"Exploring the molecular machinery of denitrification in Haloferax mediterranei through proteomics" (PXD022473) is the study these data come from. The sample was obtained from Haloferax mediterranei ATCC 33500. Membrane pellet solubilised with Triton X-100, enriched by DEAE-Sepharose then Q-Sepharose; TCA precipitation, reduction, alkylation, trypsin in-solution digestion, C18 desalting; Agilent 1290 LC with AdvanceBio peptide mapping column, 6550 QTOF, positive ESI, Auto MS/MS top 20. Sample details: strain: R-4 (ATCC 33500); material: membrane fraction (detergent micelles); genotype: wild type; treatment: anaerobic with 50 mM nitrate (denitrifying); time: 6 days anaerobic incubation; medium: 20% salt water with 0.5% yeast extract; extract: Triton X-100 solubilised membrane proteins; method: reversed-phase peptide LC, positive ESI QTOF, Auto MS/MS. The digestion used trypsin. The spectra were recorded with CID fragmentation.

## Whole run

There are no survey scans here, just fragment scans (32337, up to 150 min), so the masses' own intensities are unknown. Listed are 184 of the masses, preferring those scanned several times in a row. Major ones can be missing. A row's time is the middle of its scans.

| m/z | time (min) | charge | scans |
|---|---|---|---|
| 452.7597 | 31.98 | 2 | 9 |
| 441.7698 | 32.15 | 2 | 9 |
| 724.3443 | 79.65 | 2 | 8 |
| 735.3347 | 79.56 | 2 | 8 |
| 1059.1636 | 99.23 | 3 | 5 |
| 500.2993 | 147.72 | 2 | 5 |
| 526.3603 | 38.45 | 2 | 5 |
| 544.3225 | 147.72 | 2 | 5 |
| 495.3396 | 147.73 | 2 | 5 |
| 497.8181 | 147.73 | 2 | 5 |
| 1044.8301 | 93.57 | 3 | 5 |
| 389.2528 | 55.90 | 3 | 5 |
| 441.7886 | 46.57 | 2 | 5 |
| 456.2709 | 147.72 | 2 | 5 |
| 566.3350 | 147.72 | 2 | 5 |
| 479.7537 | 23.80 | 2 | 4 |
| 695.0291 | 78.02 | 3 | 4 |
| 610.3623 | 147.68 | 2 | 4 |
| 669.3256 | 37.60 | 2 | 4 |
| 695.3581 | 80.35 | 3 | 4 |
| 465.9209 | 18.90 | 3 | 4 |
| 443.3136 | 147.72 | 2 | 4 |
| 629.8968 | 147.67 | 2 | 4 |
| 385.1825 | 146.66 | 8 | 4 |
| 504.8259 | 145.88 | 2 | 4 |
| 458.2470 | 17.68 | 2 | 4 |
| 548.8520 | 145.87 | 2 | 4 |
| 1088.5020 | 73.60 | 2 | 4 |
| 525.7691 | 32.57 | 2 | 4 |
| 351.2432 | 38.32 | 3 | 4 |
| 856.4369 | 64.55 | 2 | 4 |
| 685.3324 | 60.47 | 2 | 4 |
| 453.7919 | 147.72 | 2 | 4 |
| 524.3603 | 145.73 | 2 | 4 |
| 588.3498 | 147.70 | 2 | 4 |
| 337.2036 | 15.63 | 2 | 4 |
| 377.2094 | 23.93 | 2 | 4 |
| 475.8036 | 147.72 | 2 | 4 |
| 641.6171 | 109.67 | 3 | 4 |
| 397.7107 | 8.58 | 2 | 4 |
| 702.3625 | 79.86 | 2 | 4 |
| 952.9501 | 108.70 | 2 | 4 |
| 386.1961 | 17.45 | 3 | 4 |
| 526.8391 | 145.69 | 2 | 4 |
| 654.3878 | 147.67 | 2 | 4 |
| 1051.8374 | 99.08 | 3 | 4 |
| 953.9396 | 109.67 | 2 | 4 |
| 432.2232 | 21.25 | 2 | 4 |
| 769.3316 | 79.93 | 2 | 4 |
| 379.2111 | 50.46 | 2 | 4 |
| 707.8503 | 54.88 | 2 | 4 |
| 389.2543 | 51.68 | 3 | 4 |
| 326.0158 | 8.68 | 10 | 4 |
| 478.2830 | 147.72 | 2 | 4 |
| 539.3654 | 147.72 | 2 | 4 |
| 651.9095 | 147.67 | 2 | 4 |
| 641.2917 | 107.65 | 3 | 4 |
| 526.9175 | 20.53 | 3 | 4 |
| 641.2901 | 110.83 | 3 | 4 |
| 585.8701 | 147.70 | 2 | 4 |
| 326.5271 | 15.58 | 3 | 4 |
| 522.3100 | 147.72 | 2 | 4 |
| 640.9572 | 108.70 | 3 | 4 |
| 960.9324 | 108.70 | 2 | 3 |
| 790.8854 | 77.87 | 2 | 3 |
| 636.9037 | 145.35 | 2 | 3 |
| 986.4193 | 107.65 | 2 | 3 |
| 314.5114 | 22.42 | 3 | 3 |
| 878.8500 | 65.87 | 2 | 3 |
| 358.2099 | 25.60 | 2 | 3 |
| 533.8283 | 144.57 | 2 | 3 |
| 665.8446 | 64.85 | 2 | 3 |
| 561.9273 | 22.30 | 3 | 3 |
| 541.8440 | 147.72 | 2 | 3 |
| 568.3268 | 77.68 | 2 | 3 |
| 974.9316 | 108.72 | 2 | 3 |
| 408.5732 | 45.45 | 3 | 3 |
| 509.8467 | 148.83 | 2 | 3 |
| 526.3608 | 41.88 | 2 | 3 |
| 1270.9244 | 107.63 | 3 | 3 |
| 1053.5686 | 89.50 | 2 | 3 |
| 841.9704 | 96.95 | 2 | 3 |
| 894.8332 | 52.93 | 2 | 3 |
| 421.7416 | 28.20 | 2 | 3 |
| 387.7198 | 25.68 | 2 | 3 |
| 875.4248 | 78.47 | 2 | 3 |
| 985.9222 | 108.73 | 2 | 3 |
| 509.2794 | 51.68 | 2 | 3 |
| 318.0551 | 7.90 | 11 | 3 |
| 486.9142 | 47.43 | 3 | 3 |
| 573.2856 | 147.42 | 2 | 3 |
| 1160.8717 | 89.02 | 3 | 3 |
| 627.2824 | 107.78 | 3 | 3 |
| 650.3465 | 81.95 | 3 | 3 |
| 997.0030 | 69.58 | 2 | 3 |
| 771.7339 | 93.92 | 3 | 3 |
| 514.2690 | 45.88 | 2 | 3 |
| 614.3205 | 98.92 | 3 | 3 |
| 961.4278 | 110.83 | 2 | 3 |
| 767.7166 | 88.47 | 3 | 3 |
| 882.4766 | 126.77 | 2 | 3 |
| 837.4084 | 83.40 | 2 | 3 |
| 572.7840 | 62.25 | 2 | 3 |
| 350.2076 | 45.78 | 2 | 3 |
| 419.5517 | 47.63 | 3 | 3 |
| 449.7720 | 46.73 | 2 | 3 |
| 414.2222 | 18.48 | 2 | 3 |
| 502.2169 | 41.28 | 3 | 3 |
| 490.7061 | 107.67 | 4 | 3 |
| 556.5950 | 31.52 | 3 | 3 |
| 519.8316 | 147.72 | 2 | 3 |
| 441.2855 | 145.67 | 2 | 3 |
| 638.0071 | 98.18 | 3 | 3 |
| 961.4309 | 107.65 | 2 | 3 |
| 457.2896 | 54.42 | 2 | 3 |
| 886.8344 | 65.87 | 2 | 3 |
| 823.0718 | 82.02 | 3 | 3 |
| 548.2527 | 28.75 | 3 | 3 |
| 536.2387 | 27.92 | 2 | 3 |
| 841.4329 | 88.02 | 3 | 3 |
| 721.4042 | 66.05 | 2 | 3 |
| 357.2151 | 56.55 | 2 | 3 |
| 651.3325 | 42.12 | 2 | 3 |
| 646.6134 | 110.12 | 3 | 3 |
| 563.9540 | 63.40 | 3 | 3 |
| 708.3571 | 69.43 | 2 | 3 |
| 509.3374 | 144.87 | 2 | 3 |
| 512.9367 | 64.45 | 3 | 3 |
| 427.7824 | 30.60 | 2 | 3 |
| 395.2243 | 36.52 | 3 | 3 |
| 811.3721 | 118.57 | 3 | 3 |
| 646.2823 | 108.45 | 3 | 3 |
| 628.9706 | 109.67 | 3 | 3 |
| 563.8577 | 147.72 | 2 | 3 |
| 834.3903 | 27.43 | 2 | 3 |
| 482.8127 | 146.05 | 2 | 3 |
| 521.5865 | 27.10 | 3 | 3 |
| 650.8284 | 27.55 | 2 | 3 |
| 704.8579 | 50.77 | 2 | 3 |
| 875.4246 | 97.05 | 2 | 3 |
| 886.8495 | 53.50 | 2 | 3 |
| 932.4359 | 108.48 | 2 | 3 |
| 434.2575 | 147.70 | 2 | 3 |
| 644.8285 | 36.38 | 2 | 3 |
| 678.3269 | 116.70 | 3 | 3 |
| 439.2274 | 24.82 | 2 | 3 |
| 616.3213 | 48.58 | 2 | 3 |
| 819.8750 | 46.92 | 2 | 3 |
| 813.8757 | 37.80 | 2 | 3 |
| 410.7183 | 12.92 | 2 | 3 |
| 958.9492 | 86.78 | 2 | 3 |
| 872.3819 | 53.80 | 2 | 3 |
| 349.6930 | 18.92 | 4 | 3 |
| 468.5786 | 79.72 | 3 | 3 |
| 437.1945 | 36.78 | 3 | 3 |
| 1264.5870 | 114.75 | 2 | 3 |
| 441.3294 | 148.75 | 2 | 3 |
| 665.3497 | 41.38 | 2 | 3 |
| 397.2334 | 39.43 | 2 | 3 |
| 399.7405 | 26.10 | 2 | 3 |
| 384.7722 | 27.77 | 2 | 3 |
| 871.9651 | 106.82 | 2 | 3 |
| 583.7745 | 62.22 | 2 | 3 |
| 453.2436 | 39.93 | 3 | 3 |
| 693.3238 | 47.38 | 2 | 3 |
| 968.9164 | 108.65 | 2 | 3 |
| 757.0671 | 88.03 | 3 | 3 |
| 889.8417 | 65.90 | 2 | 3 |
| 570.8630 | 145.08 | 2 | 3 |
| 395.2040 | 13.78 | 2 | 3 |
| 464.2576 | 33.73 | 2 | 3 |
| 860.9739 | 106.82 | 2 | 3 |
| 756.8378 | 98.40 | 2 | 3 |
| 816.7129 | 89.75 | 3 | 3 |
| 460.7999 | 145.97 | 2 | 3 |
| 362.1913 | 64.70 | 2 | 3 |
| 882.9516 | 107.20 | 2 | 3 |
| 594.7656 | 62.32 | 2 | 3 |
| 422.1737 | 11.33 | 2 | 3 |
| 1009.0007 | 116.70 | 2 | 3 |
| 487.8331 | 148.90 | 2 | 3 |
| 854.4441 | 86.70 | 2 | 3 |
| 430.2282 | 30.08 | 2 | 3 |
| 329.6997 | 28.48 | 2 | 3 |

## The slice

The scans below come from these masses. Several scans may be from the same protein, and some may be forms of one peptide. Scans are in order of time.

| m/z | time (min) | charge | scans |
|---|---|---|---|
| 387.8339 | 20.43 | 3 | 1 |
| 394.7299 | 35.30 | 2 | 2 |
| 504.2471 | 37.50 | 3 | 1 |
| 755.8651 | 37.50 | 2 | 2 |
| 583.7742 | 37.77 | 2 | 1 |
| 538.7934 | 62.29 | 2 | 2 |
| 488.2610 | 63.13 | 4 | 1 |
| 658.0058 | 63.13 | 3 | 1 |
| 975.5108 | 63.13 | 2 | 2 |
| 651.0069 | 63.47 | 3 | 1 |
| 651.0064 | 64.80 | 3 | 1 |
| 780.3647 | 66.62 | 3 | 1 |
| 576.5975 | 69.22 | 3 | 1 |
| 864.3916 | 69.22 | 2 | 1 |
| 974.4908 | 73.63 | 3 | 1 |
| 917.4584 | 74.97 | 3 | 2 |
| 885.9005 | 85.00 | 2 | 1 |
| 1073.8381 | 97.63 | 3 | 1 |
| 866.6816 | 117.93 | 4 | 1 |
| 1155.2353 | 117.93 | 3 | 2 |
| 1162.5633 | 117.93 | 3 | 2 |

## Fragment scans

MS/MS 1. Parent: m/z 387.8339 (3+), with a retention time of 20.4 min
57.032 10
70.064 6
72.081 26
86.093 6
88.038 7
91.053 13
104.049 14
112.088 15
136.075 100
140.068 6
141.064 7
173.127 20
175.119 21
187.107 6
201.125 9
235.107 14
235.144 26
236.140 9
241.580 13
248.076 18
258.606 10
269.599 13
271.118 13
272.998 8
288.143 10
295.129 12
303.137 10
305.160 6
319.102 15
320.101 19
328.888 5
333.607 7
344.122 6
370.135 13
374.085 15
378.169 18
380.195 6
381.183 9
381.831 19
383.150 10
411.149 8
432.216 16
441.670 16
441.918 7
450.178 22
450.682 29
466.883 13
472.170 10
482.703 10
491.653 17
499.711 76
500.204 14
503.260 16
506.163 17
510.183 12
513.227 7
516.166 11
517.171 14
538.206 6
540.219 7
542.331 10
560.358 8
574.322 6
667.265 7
Interpretation: YVGSVDAQER and a calcium ion in place of two protons (+37.947 Da), position not fixed by the fragments
Confidence in the match: fairly high
Source protein: Carbohydrate ABC transporter substrate-binding protein (HFX_2896, I3R8K6)
Fragment assignments: 136.075 = Imm-Y | 499.711 = y9++ | 72.081 = Imm-V | 235.144 = a2+ | 450.178 = y8++ | 175.119 = y1+ | 381.831 = precursor-H2O+++ | 320.101 = y5-NH3++ | 432.216 = y3+ | 441.670 = y8-NH3++ | 503.260 = y4+

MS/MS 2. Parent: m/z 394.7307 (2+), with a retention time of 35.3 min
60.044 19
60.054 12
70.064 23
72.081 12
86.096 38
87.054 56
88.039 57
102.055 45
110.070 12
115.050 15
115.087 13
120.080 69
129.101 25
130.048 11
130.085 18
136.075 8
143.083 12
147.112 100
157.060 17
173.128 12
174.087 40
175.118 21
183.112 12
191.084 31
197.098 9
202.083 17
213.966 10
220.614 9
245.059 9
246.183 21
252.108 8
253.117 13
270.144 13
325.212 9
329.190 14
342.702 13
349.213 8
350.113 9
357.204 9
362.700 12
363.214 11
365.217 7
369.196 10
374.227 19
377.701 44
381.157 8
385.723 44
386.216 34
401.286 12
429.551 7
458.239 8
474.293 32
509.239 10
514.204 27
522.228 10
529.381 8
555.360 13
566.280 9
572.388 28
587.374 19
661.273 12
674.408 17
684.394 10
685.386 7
Interpretation: NSLDIVK
Confidence in the match: high
Source protein: Carbohydrate ABC transporter substrate-binding protein (HFX_2896, I3R8K6)
Fragment assignments: 147.112 = y1+ | 88.039 = Imm-D | 87.054 = a1+ | 385.723 = precursor-H2O++ | 174.087 = a2+ | 86.096 = Imm-L/I | 386.216 = precursor-NH3++ | 474.293 = y4+ | 129.101 = y1-H2O+ | 246.183 = y2+ | 587.374 = y5+ | 60.044 = Imm-S | 130.085 = y1-NH3+ | 202.083 = b2+ | 674.408 = y6+ | 329.190 = y6-NH3++ | 72.081 = Imm-V

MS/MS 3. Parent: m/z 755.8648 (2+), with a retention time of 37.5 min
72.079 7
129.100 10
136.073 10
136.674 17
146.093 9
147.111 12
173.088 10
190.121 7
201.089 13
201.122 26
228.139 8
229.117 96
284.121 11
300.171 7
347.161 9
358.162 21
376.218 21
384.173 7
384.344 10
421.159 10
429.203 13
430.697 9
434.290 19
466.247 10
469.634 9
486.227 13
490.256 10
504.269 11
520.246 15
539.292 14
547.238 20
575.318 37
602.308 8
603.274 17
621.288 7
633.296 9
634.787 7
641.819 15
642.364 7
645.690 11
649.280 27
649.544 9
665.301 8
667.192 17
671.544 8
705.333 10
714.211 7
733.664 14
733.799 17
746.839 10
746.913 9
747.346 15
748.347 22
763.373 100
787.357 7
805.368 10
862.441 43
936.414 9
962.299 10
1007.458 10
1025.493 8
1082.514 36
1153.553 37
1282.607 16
Interpretation: VEEAGYVGMAQQTK
Confidence in the match: high
Source protein: Carbohydrate ABC transporter substrate-binding protein (HFX_2896, I3R8K6)
Fragment assignments: 763.373 = y7+ | 229.117 = b2+ | 862.441 = y8+ | 575.318 = y5+ | 1153.553 = y11+ | 1082.514 = y10+ | 649.280 = b6+ | 201.122 = a2+ | 748.347 = b7+ | 358.162 = b3+ | 376.218 = y3+ | 1282.607 = y12+ | 747.346 = precursor-NH3++ | 641.819 = y12++ | 429.203 = b4+ | 486.227 = b5+ | 147.111 = y1+ | 504.269 = y4+ | 805.368 = b8+ | 136.073 = Imm-Y | 1007.458 = b10+ | 129.100 = y1-H2O+ | 633.296 = y12-NH3++ | 936.414 = b9+ | 1025.493 = y9+ | 621.288 = a6+ | 787.357 = b8-H2O+ | 72.079 = Imm-V

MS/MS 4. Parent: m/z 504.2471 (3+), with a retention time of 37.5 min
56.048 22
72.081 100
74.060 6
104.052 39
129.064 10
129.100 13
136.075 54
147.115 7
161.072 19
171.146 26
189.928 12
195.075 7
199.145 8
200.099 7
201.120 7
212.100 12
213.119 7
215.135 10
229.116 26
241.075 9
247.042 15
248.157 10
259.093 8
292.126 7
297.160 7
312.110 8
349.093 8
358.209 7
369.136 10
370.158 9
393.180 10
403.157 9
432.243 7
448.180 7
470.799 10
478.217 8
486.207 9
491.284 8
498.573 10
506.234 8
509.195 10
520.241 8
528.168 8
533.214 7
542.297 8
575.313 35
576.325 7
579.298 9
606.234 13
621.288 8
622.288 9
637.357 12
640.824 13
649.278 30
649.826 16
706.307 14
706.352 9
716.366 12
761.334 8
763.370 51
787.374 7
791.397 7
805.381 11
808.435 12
The same neutral mass as scan 3, in a different charge state and at about the same time. Recurring here: that scan's b2+, b6+, b8+, y1+, y5+ and y7+.
Interpretation: VEEAGYVGMAQQTK
Confidence in the match: high
Source protein: Carbohydrate ABC transporter substrate-binding protein (HFX_2896, I3R8K6)
Fragment assignments: 72.081 = Imm-V | 136.075 = Imm-Y | 763.370 = y7+ | 104.052 = Imm-M | 575.313 = y5+ | 649.278 = b6+ | 229.116 = b2+ | 805.381 = b8+ | 129.064 = int AG | 248.157 = y2+ | 498.573 = precursor-NH3+++ | 706.352 = y6+ | 621.288 = a6+ | 259.093 = int EE | 787.374 = b8-H2O+ | 292.126 = int AGY | 358.209 = y3-H2O+ | 201.120 = a2+ | 147.115 = y1+ | 74.060 = y1++

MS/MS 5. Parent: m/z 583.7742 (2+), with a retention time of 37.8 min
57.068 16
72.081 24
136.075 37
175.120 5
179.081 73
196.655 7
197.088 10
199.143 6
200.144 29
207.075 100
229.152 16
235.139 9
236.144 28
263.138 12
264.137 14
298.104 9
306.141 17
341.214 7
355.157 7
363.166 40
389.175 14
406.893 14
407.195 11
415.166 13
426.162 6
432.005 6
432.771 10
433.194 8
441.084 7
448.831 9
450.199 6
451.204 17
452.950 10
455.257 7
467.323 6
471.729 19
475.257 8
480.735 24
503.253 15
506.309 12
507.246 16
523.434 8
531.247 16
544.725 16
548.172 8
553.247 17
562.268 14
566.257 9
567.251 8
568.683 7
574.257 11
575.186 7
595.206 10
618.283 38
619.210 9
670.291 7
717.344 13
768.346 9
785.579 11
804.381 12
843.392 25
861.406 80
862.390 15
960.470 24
Interpretation: [+43.0058]-YVGSVDAQER
Confidence in the match: fairly high
Source protein: Carbohydrate ABC transporter substrate-binding protein (HFX_2896, I3R8K6)
Fragment assignments: 207.075 = b1+ | 861.406 = y8+ | 179.081 = a1+ | 363.166 = b3+ | 618.283 = y5+ | 136.075 = Imm-Y | 843.392 = y8-H2O+ | 72.081 = Imm-V | 960.470 = y9+ | 480.735 = y9++ | 471.729 = y9-H2O++ | 306.141 = b2+ | 531.247 = b5-H2O+ | 503.253 = y4+ | 717.344 = y6+ | 804.381 = y7+ | 450.199 = b4+ | 175.120 = y1+

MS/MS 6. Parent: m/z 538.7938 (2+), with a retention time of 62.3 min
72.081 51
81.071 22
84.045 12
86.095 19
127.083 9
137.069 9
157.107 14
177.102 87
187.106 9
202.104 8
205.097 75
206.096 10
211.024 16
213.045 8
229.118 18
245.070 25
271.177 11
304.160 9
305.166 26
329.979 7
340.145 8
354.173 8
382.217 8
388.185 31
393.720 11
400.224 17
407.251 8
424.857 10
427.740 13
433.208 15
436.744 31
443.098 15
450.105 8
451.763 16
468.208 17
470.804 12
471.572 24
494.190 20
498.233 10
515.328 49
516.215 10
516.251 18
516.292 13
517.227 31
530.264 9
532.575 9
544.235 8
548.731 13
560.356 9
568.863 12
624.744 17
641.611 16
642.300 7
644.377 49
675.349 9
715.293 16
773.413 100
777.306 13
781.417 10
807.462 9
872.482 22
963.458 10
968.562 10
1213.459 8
Interpretation: GFVEEINLR
Confidence in the match: high
Source protein: Mechanosensitive ion channel (mscS, I3R818)
Fragment assignments: 773.413 = y6+ | 177.102 = a2+ | 205.097 = b2+ | 72.081 = Imm-V | 644.377 = y5+ | 515.328 = y4+ | 436.744 = y7++ | 872.482 = y7+ | 86.095 = Imm-L/I | 229.118 = int VE | 433.208 = b4+ | 157.107 = y1-H2O+ | 427.740 = y7-H2O++ | 84.045 = Imm-E-H2O | 271.177 = y2-NH3+ | 544.235 = b5-H2O+

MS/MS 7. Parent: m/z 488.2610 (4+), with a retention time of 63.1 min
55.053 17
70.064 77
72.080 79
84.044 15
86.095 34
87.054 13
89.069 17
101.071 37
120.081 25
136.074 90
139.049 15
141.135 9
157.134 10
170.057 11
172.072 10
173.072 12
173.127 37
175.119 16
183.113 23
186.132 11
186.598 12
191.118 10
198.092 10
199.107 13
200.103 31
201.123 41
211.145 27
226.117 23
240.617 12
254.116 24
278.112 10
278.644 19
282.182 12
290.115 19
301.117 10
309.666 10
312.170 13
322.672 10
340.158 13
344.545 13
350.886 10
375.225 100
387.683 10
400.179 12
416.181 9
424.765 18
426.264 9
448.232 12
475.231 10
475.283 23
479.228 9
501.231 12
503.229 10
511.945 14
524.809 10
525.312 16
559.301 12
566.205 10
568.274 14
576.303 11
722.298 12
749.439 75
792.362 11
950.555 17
Interpretation: EAAQPAGNYVTVPLNIHR
Confidence in the match: fairly high
Source protein: Carbohydrate ABC transporter substrate-binding protein (HFX_2896, I3R8K6)
Fragment assignments: 375.225 = y6++ | 136.074 = Imm-Y | 72.080 = Imm-V | 70.064 = Imm-P | 749.439 = y6+ | 201.123 = int VT | 101.071 = Imm-Q | 173.127 = int VT-CO | 86.095 = Imm-L/I | 200.103 = int AQ | 211.145 = int PL | 254.116 = b3-H2O+ | 183.113 = int VT-H2O | 226.117 = int QP | 475.283 = y8++ | 424.765 = y7++ | 175.119 = y1+ | 84.044 = Imm-E-H2O | 568.274 = b6+ | 87.054 = Imm-N | 400.179 = b4+ | 722.298 = b8-NH3+ | 524.809 = y9++ | 278.112 = int NY | 172.072 = int GN | 479.228 = b5-H2O+

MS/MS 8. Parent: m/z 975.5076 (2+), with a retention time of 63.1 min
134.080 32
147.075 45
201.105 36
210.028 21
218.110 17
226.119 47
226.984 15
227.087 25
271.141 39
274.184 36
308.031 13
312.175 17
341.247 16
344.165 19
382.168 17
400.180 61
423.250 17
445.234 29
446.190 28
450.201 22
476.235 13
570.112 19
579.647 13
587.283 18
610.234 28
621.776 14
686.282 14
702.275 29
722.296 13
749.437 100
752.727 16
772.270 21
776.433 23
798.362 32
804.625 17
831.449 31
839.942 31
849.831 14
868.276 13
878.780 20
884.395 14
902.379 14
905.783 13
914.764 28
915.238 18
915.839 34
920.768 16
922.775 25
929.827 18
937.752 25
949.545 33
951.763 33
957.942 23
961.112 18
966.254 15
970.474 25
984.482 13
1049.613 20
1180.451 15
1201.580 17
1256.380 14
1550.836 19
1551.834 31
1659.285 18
Interpretation: EAAQPAGNYVTVPLNIHR
Confidence in the match: fairly high
Source protein: Carbohydrate ABC transporter substrate-binding protein (HFX_2896, I3R8K6)
Fragment assignments: 749.437 = y6+ | 400.180 = b4+ | 226.119 = int PAG | 949.545 = y8+ | 1551.834 = y14+ iso1 | 839.942 = y15++ | 1550.836 = y14+ | 382.168 = b4-H2O+ | 1201.580 = b12+ | 312.175 = y2+ | 884.395 = b9-H2O+ | 722.296 = b8-NH3+

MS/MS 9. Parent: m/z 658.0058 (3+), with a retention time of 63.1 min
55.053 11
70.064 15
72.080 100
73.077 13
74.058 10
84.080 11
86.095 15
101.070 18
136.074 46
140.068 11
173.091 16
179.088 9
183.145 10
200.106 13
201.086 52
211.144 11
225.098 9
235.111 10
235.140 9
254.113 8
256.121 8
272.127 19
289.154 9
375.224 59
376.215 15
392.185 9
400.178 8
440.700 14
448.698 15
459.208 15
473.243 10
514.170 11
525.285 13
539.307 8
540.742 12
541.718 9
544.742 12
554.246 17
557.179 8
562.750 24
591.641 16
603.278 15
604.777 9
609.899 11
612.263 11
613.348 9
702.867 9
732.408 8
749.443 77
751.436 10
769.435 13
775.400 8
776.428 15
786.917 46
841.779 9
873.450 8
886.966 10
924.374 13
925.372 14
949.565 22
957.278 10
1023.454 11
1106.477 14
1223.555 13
Interpretation: unknown

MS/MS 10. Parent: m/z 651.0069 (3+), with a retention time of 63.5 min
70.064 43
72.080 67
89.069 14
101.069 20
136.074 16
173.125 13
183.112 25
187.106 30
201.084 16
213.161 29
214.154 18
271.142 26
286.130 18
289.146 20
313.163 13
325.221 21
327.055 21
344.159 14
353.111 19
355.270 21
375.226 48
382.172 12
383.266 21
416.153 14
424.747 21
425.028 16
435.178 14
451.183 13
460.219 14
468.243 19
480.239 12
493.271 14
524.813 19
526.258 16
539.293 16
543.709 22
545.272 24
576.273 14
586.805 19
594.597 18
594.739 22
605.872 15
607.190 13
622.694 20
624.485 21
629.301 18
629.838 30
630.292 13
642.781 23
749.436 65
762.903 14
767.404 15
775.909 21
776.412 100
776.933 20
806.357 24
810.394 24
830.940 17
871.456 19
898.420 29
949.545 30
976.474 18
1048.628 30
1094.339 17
Compared with scan 7, this peptide measures about 0.98 Da heavier. Shared peaks include that scan's y6+, y6++ and y9++.
Interpretation: EAAQPAGN[+0.9840]YVTVPLNIHR
Confidence in the match: low
Source protein: Carbohydrate ABC transporter substrate-binding protein (HFX_2896, I3R8K6), if the peptide is right
Fragment assignments: 776.412 = y14++ | 72.080 = Imm-V | 749.436 = y6+ | 375.226 = y6++ | 70.064 = Imm-P | 1048.628 = y9+ | 949.545 = y8+ | 101.069 = Imm-Q | 524.813 = y9++ | 539.293 = y4+ | 136.074 = Imm-Y | 201.084 = b2+ | 767.404 = y14-H2O++ | 382.172 = b4-H2O+

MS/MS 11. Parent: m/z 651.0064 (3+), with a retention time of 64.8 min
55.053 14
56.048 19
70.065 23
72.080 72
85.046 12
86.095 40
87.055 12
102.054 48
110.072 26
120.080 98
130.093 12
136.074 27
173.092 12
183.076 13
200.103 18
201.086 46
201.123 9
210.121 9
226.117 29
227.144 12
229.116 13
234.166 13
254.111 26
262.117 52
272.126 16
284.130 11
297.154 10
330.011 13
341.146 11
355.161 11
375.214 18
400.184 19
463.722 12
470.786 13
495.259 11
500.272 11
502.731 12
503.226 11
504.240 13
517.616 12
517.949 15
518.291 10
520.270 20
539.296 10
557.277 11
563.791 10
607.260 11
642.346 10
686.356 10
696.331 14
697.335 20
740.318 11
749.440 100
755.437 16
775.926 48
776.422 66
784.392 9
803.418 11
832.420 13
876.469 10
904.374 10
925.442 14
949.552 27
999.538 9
Relative to scan 8, the neutral mass is about 1.00 Da heavier. Shared peaks include scan 8's b4+, y6+ and y8+.
Interpretation: EAAQPAGN[+0.9840]YVTVPLNIHR
Confidence in the match: medium
Could also be: EAAQ[+0.9840]PAGNYVTVPLNIHR (very low)
The peaks do not settle the modification site.
Source protein: Carbohydrate ABC transporter substrate-binding protein (HFX_2896, I3R8K6), if the peptide is right
Fragment assignments (top candidate): 749.440 = y6+ | 72.080 = Imm-V | 776.422 = y14++ | 102.054 = a1+ | 201.086 = b2+ | 86.095 = Imm-L/I | 226.117 = int QP | 949.552 = y8+ | 136.074 = Imm-Y | 110.072 = Imm-H | 254.111 = b3-H2O+ | 70.065 = Imm-P | 400.184 = b4+ | 200.103 = int AQ | 272.126 = b3+ | 183.076 = b2-H2O+ | 87.055 = Imm-N | 173.092 = a2+ | 740.318 = b8+ | 341.146 = int PAGN[+0.9840] | 297.154 = int AQP | 539.296 = y4+ | 201.123 = int VT

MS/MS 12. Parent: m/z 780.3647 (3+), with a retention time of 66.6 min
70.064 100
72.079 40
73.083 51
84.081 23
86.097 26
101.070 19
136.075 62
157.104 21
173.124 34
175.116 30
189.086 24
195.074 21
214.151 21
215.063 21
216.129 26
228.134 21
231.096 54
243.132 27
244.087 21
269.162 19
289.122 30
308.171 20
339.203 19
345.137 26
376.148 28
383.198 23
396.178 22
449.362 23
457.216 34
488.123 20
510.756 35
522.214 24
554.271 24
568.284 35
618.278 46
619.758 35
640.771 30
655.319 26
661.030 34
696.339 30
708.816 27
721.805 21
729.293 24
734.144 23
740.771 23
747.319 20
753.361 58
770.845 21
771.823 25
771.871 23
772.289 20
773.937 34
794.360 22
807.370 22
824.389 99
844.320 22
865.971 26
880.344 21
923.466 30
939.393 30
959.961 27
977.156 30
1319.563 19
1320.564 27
Interpretation: EEYPDIEVTENPVAGGAGQNLH
Confidence in the match: fairly high
Source protein: Carbohydrate ABC transporter substrate-binding protein (HFX_2896, I3R8K6)
Fragment assignments: 70.064 = Imm-P | 824.389 = y9+ | 136.075 = Imm-Y | 753.361 = y8+ | 231.096 = a2+ | 72.079 = Imm-V | 568.284 = y5+ | 510.756 = y11++ | 923.466 = y10+ | 696.339 = y7+ | 376.148 = int YPD | 1320.564 = b11+ iso1 | 86.097 = Imm-L/I | 345.137 = int TEN | 383.198 = y3+ | 807.370 = y9-NH3+ | 228.134 = int VAG | 747.319 = b6+ | 101.070 = Imm-Q | 1319.563 = b11+ | 269.162 = y2+

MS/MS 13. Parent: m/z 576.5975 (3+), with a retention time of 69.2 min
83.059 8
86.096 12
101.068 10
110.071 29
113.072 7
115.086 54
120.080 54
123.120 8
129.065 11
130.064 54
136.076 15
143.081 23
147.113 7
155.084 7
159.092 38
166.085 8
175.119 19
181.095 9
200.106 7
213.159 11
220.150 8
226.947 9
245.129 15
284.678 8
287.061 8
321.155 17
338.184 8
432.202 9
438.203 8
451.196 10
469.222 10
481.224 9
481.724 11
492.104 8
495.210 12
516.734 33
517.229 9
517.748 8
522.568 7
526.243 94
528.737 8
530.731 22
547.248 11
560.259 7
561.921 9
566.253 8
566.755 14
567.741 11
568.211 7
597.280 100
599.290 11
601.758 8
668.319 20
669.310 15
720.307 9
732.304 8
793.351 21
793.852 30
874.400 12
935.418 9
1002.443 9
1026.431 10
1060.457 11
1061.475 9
Interpretation: AAFFHQGDWAAGMYR
Confidence in the match: high
Source protein: Carbohydrate ABC transporter substrate-binding protein (HFX_2896, I3R8K6)
Fragment assignments: 597.280 = y5+ | 526.243 = y4+ | 115.086 = a2+ | 120.080 = Imm-F | 159.092 = Imm-W | 793.852 = y13++ iso1 | 110.071 = Imm-H | 143.081 = b2+ | 530.731 = b9++ | 793.351 = y13++ | 668.319 = y6+ | 175.119 = y1+ | 321.155 = y2-NH3+ | 136.076 = Imm-Y | 129.065 = int AG | 1060.457 = b9+ | 1026.431 = y9+ | 469.222 = y3+ | 432.202 = int FFH | 338.184 = y2+ | 566.253 = b10++ | 560.259 = int FFHQ

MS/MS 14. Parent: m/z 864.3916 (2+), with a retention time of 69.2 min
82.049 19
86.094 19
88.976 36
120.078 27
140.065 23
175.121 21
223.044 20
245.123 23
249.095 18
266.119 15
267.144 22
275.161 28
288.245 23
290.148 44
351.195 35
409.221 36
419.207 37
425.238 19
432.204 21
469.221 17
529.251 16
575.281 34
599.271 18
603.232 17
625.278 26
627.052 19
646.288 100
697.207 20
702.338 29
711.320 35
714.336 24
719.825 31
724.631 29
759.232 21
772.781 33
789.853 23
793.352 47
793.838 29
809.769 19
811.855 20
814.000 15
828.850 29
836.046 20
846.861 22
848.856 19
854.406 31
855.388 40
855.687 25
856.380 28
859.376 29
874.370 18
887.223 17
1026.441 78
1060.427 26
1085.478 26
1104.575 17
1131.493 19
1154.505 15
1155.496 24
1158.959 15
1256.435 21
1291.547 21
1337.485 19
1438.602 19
The same neutral mass as scan 13, in a different charge state and at about the same time. Shared peaks include that scan's y1+, y3+, y9+ and y13++.
Interpretation: AAFFHQGDWAAGMYR
Confidence in the match: high
Source protein: Carbohydrate ABC transporter substrate-binding protein (HFX_2896, I3R8K6)
Fragment assignments: 646.288 = y11++ | 1026.441 = y9+ | 793.352 = y13++ | 290.148 = b3+ | 855.388 = precursor-H2O++ | 419.207 = b4-H2O+ | 711.320 = y12-NH3++ | 854.406 = y7+ | 719.825 = y12++ | 702.338 = b6+ | 856.380 = b8-H2O+ | 432.204 = int FFH | 1291.547 = y11+ | 175.121 = y1+ | 1131.493 = b10+ | 874.370 = b8+ | 469.221 = y3+ | 1154.505 = y10+

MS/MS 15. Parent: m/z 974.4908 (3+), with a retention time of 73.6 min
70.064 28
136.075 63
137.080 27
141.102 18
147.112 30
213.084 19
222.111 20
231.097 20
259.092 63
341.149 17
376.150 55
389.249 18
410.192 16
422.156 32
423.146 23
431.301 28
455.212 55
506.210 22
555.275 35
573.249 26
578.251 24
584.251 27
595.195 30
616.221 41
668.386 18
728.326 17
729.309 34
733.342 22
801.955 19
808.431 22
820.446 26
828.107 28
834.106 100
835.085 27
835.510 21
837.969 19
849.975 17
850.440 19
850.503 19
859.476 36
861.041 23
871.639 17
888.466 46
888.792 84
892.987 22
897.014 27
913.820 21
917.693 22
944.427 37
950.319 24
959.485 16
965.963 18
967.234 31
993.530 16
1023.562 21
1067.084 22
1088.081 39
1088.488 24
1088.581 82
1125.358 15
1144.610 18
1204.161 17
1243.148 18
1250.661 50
Interpretation: EEYPDIEVTENPVAGGAGQNLHAVIK[+43.0058]K
Confidence in the match: very low
Could also be: EEYPDIEVTENPVAGGAGQNLHAVIKK[+43.0058] (very low)
The peaks do not settle the modification site.
Source protein: Carbohydrate ABC transporter substrate-binding protein (HFX_2896, I3R8K6), if the peptide is right
Fragment assignments (top candidate): 834.106 = y24+++ | 1088.581 = y21++ iso1 | 136.075 = Imm-Y | 259.092 = b2+ | 376.150 = int YPD | 455.212 = int PDIE | 1250.661 = y24++ | 888.466 = y25+++ | 616.221 = b5-H2O+ | 1088.081 = y21++ | 729.309 = b6-H2O+ | 422.156 = b3+ | 147.112 = y1+ | 431.301 = y3+ | 70.064 = Imm-P | 1023.562 = y20++ | 231.097 = a2+ | 801.955 = y16++ | 668.386 = y13++ | 1144.610 = y22++ | 341.149 = int ENP

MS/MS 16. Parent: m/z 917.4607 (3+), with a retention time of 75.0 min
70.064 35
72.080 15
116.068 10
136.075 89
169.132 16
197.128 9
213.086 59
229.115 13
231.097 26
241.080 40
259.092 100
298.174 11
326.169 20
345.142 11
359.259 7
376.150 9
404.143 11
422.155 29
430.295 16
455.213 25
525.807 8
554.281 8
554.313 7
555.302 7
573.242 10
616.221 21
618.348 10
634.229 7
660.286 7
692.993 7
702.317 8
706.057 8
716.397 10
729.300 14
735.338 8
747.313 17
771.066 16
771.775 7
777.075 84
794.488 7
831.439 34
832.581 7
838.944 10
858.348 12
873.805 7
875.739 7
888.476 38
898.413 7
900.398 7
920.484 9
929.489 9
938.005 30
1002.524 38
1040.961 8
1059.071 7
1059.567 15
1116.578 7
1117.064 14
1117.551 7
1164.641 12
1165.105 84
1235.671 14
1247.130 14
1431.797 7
Relative to scan 12, the neutral mass is about 411.29 Da heavier. Recurring here: that scan's b6+. Moved by the same mass, divided by the ion's charge: that scan's y3+ to 794.488 (y7+ here), y8+ to 1164.641 (y12+ here), y9+ to 1235.671 (y13+ here), y11++ to 716.397 (y15++ here).
Interpretation: EEYPDIEVTENPVAGGAGQNLHAVIK
Confidence in the match: high
Source protein: Carbohydrate ABC transporter substrate-binding protein (HFX_2896, I3R8K6)
Fragment assignments: 259.092 = b2+ | 136.075 = Imm-Y | 1165.105 = y23++ | 777.075 = y23+++ | 213.086 = int PD | 241.080 = b2-H2O+ | 888.476 = y18++ | 1002.524 = y20++ | 70.064 = Imm-P | 938.005 = y19++ | 422.155 = b3+ | 231.097 = a2+ | 455.213 = int PDIE | 616.221 = b5-H2O+ | 326.169 = int PDI | 747.313 = b6+ | 430.295 = y4+ | 169.132 = int PV-CO | 1059.567 = y21++ iso1 | 72.080 = Imm-V | 1235.671 = y13+ | 729.300 = b6-H2O+ | 229.115 = int DI | 858.348 = b7-H2O+ | 1164.641 = y12+ | 404.143 = b3-H2O+ | 716.397 = y15++ | 618.348 = y13++ | 376.150 = int YPD | 197.128 = int PV | 929.489 = y19-NH3++ | 554.281 = int PDIEV | 525.807 = y10++ | 1116.578 = y22++ | 554.313 = y11++ | 359.259 = y3+ | 634.229 = b5+ | 794.488 = y7+ | 1431.797 = y15+ | 1059.071 = y21++

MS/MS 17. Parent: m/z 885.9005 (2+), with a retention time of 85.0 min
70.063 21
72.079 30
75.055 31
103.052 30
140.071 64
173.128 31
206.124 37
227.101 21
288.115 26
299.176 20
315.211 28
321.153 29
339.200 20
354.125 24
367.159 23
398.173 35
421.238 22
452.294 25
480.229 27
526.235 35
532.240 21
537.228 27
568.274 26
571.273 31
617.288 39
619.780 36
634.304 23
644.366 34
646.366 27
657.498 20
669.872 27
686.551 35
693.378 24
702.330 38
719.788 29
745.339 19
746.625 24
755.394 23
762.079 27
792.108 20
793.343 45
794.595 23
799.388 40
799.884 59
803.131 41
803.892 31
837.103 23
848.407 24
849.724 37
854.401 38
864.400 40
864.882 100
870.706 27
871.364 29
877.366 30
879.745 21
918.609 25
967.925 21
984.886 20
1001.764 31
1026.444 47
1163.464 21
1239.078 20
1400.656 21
Interpretation: [+43.0058]-AAFFHQGDWAAGMYR
Confidence in the match: very low
Source protein: Carbohydrate ABC transporter substrate-binding protein (HFX_2896, I3R8K6), if the peptide is right
Fragment assignments: 1026.444 = y9+ | 793.343 = y13++ | 617.288 = b5+ | 854.401 = y7+ | 526.235 = y4+ | 877.366 = precursor-NH3++ | 321.153 = y2-NH3+ | 480.229 = b4+ | 745.339 = b6+

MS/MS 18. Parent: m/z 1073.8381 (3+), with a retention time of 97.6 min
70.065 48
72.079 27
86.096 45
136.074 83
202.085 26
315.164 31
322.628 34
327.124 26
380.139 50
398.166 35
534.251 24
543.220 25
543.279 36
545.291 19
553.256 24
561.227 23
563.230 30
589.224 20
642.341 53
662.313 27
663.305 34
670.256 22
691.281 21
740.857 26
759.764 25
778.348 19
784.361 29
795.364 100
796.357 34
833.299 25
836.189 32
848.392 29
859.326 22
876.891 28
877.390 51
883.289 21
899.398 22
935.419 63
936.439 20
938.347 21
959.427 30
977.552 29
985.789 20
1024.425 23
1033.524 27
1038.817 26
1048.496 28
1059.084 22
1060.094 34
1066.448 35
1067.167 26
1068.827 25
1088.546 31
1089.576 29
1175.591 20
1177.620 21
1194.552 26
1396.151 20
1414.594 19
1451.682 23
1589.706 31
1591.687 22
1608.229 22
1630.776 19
Interpretation: NSLDIVK[+43.0058]QFSEYYPNDAGSISWQDANSK
Confidence in the match: low
Source protein: Carbohydrate ABC transporter substrate-binding protein (HFX_2896, I3R8K6), if the peptide is right
Fragment assignments: 795.364 = y15++ | 136.074 = Imm-Y | 935.419 = y8+ | 642.341 = b6+ | 877.390 = y16++ iso1 | 70.065 = Imm-P | 86.096 = Imm-L/I | 543.279 = b5+ | 1066.448 = y19++ | 398.166 = int PNDA | 1589.706 = y15+ | 315.164 = b3+ | 848.392 = y7+ | 876.891 = y16++ | 1048.496 = y9+ | 662.313 = y6+ | 72.079 = Imm-V | 202.085 = b2+ | 534.251 = y5+ | 1175.591 = b10+ | 1630.776 = b13+

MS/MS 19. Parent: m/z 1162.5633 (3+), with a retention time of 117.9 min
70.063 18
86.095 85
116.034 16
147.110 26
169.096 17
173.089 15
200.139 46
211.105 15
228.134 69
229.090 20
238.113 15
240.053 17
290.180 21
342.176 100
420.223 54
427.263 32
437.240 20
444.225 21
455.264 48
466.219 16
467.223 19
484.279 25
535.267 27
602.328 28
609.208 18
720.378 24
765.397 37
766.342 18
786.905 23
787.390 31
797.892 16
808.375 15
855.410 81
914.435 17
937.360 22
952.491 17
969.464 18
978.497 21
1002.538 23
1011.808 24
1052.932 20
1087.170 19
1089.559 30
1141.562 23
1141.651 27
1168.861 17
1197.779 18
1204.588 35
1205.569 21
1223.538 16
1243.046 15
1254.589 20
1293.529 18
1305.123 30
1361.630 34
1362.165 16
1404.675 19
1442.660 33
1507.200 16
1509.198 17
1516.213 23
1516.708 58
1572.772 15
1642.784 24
Interpretation: LNNLFYNVEVVEDAGVDPASIDSPSALVDAMAK plus a sodium ion in place of a proton (+21.982 Da), site not determined
Confidence in the match: low
Source protein: Carbohydrate ABC transporter substrate-binding protein (HFX_2896, I3R8K6), if the peptide is right
Fragment assignments: 342.176 = b3+ | 86.095 = Imm-L/I | 855.410 = y17++ | 228.134 = b2+ | 1516.708 = y29++ iso1 | 420.223 = y4+ | 455.264 = b4+ | 200.139 = a2+ | 765.397 = b6+ | 1204.588 = y12+ | 1442.660 = y28++ | 427.263 = a4+ | 1089.559 = y11+ | 602.328 = b5+ | 147.110 = y1+ | 1516.213 = y29++ | 786.905 = y16++ | 1002.538 = y10+ | 978.497 = b8+ | 1254.589 = y25++ | 70.063 = Imm-P | 169.096 = int PA | 1507.200 = y29-H2O++ | 1572.772 = y16+ | 211.105 = b2-NH3+

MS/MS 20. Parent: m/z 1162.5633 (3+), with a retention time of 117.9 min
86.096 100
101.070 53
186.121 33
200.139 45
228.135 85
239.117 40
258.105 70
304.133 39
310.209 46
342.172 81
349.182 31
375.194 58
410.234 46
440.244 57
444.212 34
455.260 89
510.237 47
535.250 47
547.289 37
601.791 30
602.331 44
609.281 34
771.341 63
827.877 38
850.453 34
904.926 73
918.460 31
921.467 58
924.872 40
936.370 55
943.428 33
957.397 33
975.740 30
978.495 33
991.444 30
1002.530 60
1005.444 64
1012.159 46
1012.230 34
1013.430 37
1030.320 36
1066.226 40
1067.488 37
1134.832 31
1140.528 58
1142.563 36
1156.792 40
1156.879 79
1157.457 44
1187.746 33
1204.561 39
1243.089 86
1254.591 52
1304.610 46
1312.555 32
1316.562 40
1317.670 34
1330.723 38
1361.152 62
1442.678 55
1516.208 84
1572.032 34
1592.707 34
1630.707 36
Interpretation: LNNLFYNVEVVEDAGVDPASIDSPSALVDAMAK, carrying a sodium ion in place of a proton (+21.982 Da) at an undetermined site
Confidence in the match: low
Source protein: Carbohydrate ABC transporter substrate-binding protein (HFX_2896, I3R8K6), if the peptide is right
Fragment assignments: 86.096 = Imm-L/I | 455.260 = b4+ | 228.135 = b2+ | 1516.208 = y29++ | 342.172 = b3+ | 1156.879 = precursor-NH3+++ | 904.926 = y18++ | 1361.152 = y27++ | 1002.530 = y10+ | 1140.528 = y23++ | 1442.678 = y28++ | 1254.591 = y25++ | 535.250 = y5+ | 200.139 = a2+ | 602.331 = b5+ | 1317.670 = y13+ | 978.495 = b8+

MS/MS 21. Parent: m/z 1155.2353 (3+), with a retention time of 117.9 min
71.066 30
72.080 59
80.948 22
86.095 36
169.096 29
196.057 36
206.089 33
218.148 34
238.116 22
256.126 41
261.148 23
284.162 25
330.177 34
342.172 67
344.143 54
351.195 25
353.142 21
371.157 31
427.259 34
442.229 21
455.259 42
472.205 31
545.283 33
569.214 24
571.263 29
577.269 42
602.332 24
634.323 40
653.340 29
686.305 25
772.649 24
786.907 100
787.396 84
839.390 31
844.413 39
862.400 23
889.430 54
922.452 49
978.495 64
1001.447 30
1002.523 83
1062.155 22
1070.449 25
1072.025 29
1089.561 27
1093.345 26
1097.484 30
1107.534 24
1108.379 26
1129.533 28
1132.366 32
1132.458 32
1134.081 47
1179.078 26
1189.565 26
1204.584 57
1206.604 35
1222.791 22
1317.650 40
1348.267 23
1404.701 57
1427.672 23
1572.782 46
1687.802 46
Interpretation: LNNLFYNVEVVEDAGVDPASIDSPSALVDAMAK
Confidence in the match: high
Source protein: Carbohydrate ABC transporter substrate-binding protein (HFX_2896, I3R8K6)
Fragment assignments: 786.907 = y16++ | 1002.523 = y10+ | 342.172 = b3+ | 978.495 = b8+ | 72.080 = Imm-V | 1204.584 = y12+ | 1404.701 = y14+ | 344.143 = int VED | 922.452 = y19++ | 1572.782 = y16+ | 1687.802 = y17+ | 455.259 = b4+ | 256.126 = int PAS | 1317.650 = y13+ | 634.323 = y6+ | 844.413 = y17++ | 86.095 = Imm-L/I | 1206.604 = b10+ | 218.148 = y2+ | 545.283 = y11++ | 169.096 = int PA | 1129.533 = y23++ | 1089.561 = y11+ | 1179.078 = y24++ | 1189.565 = b10-NH3+ | 1107.534 = b9+ | 602.332 = b5+ | 862.400 = b7-NH3+ | 238.116 = int PAS-H2O | 442.229 = int NVEV

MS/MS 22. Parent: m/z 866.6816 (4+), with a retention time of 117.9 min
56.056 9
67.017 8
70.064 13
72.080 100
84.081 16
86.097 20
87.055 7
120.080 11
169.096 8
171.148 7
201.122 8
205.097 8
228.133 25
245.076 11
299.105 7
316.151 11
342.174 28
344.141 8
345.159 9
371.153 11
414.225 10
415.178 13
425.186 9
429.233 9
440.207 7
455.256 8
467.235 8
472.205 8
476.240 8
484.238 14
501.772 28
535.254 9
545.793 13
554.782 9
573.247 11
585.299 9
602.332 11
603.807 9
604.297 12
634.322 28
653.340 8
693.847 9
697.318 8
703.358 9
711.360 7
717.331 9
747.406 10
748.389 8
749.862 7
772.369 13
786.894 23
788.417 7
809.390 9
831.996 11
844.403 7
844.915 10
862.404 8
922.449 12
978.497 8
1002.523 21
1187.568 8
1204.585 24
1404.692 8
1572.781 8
Same neutral mass as scan 21, in a different charge state and at about the same time. The peaks in common include scan 21's y6+, y10+, y12+, y14+, y16+, y16++, y17++ and y19++.
Interpretation: LNNLFYNVEVVEDAGVDPASIDSPSALVDAMAK
Confidence in the match: fairly high
Source protein: Carbohydrate ABC transporter substrate-binding protein (HFX_2896, I3R8K6)
Fragment assignments: 72.080 = Imm-V | 634.322 = y6+ | 501.772 = y10++ | 342.174 = b3+ | 228.133 = b2+ | 1204.585 = y12+ | 786.894 = y16++ | 1002.523 = y10+ | 86.097 = Imm-L/I | 84.081 = Imm-K-NH3 | 484.238 = int PASID | 70.064 = Imm-P | 415.178 = int VEDA | 922.449 = y19++ | 371.153 = int DPAS | 602.332 = b5+ | 120.080 = Imm-F | 316.151 = int SID | 245.076 = int ED | 747.406 = y7+ | 585.299 = b5-NH3+ | 693.847 = y14-H2O++ | 535.254 = y5+ | 862.404 = b7-NH3+ | 455.256 = b4+ | 1404.692 = y14+ | 1572.781 = y16+ | 978.497 = b8+ | 169.096 = int PA | 1187.568 = y12-NH3+ | 201.122 = y2-NH3+ | 344.141 = int VED | 87.055 = Imm-N | 844.403 = y17++

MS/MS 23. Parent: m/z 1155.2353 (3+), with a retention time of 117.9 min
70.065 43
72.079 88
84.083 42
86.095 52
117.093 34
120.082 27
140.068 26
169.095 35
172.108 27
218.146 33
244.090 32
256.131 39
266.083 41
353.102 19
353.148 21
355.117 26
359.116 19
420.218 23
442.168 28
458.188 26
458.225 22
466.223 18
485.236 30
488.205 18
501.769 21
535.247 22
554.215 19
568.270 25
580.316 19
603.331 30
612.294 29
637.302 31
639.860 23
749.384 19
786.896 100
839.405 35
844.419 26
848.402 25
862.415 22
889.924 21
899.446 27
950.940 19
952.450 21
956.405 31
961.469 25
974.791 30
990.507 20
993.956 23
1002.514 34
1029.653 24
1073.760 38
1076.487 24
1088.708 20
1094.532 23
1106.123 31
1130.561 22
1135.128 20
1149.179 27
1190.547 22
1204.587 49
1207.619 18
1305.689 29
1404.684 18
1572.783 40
The same precursor as scan 21 and at about the same time. Recurring here: scan 21's y2+, y10+, y12+, y14+, y16+, y16++ and y17++.
Interpretation: LNNLFYNVEVVEDAGVDPASIDSPSALVDAMAK
Confidence in the match: fairly high
Source protein: Carbohydrate ABC transporter substrate-binding protein (HFX_2896, I3R8K6)
Fragment assignments: 786.896 = y16++ | 72.079 = Imm-V | 86.095 = Imm-L/I | 1204.587 = y12+ | 70.065 = Imm-P | 1572.783 = y16+ | 1002.514 = y10+ | 218.146 = y2+ | 244.090 = int DAG | 1305.689 = b11+ | 120.082 = Imm-F | 844.419 = y17++ | 961.469 = b8-NH3+ | 420.218 = y4+ | 862.415 = b7-NH3+ | 535.247 = y5+ | 501.769 = y10++ | 1404.684 = y14+

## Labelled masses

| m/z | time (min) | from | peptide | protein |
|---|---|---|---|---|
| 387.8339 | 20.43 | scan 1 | YVGSVDAQER plus a calcium ion in place of two protons (+37.947 Da), site not determined | Carbohydrate ABC transporter substrate-binding protein (I3R8K6) |
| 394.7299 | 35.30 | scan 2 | NSLDIVK | Carbohydrate ABC transporter substrate-binding protein (I3R8K6) |
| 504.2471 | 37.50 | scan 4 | VEEAGYVGMAQQTK | Carbohydrate ABC transporter substrate-binding protein (I3R8K6) |
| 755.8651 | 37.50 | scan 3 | VEEAGYVGMAQQTK | Carbohydrate ABC transporter substrate-binding protein (I3R8K6) |
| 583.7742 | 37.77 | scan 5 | [+43.0058]-YVGSVDAQER | Carbohydrate ABC transporter substrate-binding protein (I3R8K6) |
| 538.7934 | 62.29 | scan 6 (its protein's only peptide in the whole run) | GFVEEINLR | mscS (rests on one peptide) |
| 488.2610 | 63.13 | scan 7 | EAAQPAGNYVTVPLNIHR | Carbohydrate ABC transporter substrate-binding protein (I3R8K6) |
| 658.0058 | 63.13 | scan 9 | unknown | - |
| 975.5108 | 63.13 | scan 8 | EAAQPAGNYVTVPLNIHR | Carbohydrate ABC transporter substrate-binding protein (I3R8K6) |
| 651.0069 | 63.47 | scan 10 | EAAQPAGN[+0.9840]YVTVPLNIHR (uncertain) | Carbohydrate ABC transporter substrate-binding protein (I3R8K6), if the peptide is right |
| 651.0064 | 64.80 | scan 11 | EAAQPAGN[+0.9840]YVTVPLNIHR (uncertain) | Carbohydrate ABC transporter substrate-binding protein (I3R8K6), if the peptide is right |
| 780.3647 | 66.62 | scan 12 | EEYPDIEVTENPVAGGAGQNLH | Carbohydrate ABC transporter substrate-binding protein (I3R8K6) |
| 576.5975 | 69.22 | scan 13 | AAFFHQGDWAAGMYR | Carbohydrate ABC transporter substrate-binding protein (I3R8K6) |
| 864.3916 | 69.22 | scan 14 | AAFFHQGDWAAGMYR | Carbohydrate ABC transporter substrate-binding protein (I3R8K6) |
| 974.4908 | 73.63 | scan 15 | EEYPDIEVTENPVAGGAGQNLHAVIK[+43.0058]K (only a guess) | Carbohydrate ABC transporter substrate-binding protein (I3R8K6), if the peptide is right |
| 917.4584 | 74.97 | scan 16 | EEYPDIEVTENPVAGGAGQNLHAVIK | Carbohydrate ABC transporter substrate-binding protein (I3R8K6) |
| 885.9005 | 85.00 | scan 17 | [+43.0058]-AAFFHQGDWAAGMYR (only a guess) | Carbohydrate ABC transporter substrate-binding protein (I3R8K6), if the peptide is right |
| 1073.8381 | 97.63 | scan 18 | NSLDIVK[+43.0058]QFSEYYPNDAGSISWQDANSK (only a guess) | Carbohydrate ABC transporter substrate-binding protein (I3R8K6), if the peptide is right |
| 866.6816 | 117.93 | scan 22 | LNNLFYNVEVVEDAGVDPASIDSPSALVDAMAK | Carbohydrate ABC transporter substrate-binding protein (I3R8K6) |
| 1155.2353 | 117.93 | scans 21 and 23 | LNNLFYNVEVVEDAGVDPASIDSPSALVDAMAK | Carbohydrate ABC transporter substrate-binding protein (I3R8K6) |
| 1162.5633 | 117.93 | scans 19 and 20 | LNNLFYNVEVVEDAGVDPASIDSPSALVDAMAK + a sodium ion in place of a proton (+21.982 Da) (site open) (only a guess) | Carbohydrate ABC transporter substrate-binding protein (I3R8K6), if the peptide is right |

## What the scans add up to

- Scans 1, 2, 3, 4, 5, 7, 8, 12, 13, 14, 16, 21, 22 and 23: 8 peptides of Carbohydrate ABC transporter substrate-binding protein (HFX_2896, I3R8K6). These scans cover residues 91-116, 168-232, 271-277, 304-318 and 366-375 of its 454 residues. Scans 10, 11, 15, 17, 18, 19 and 20 may belong here too.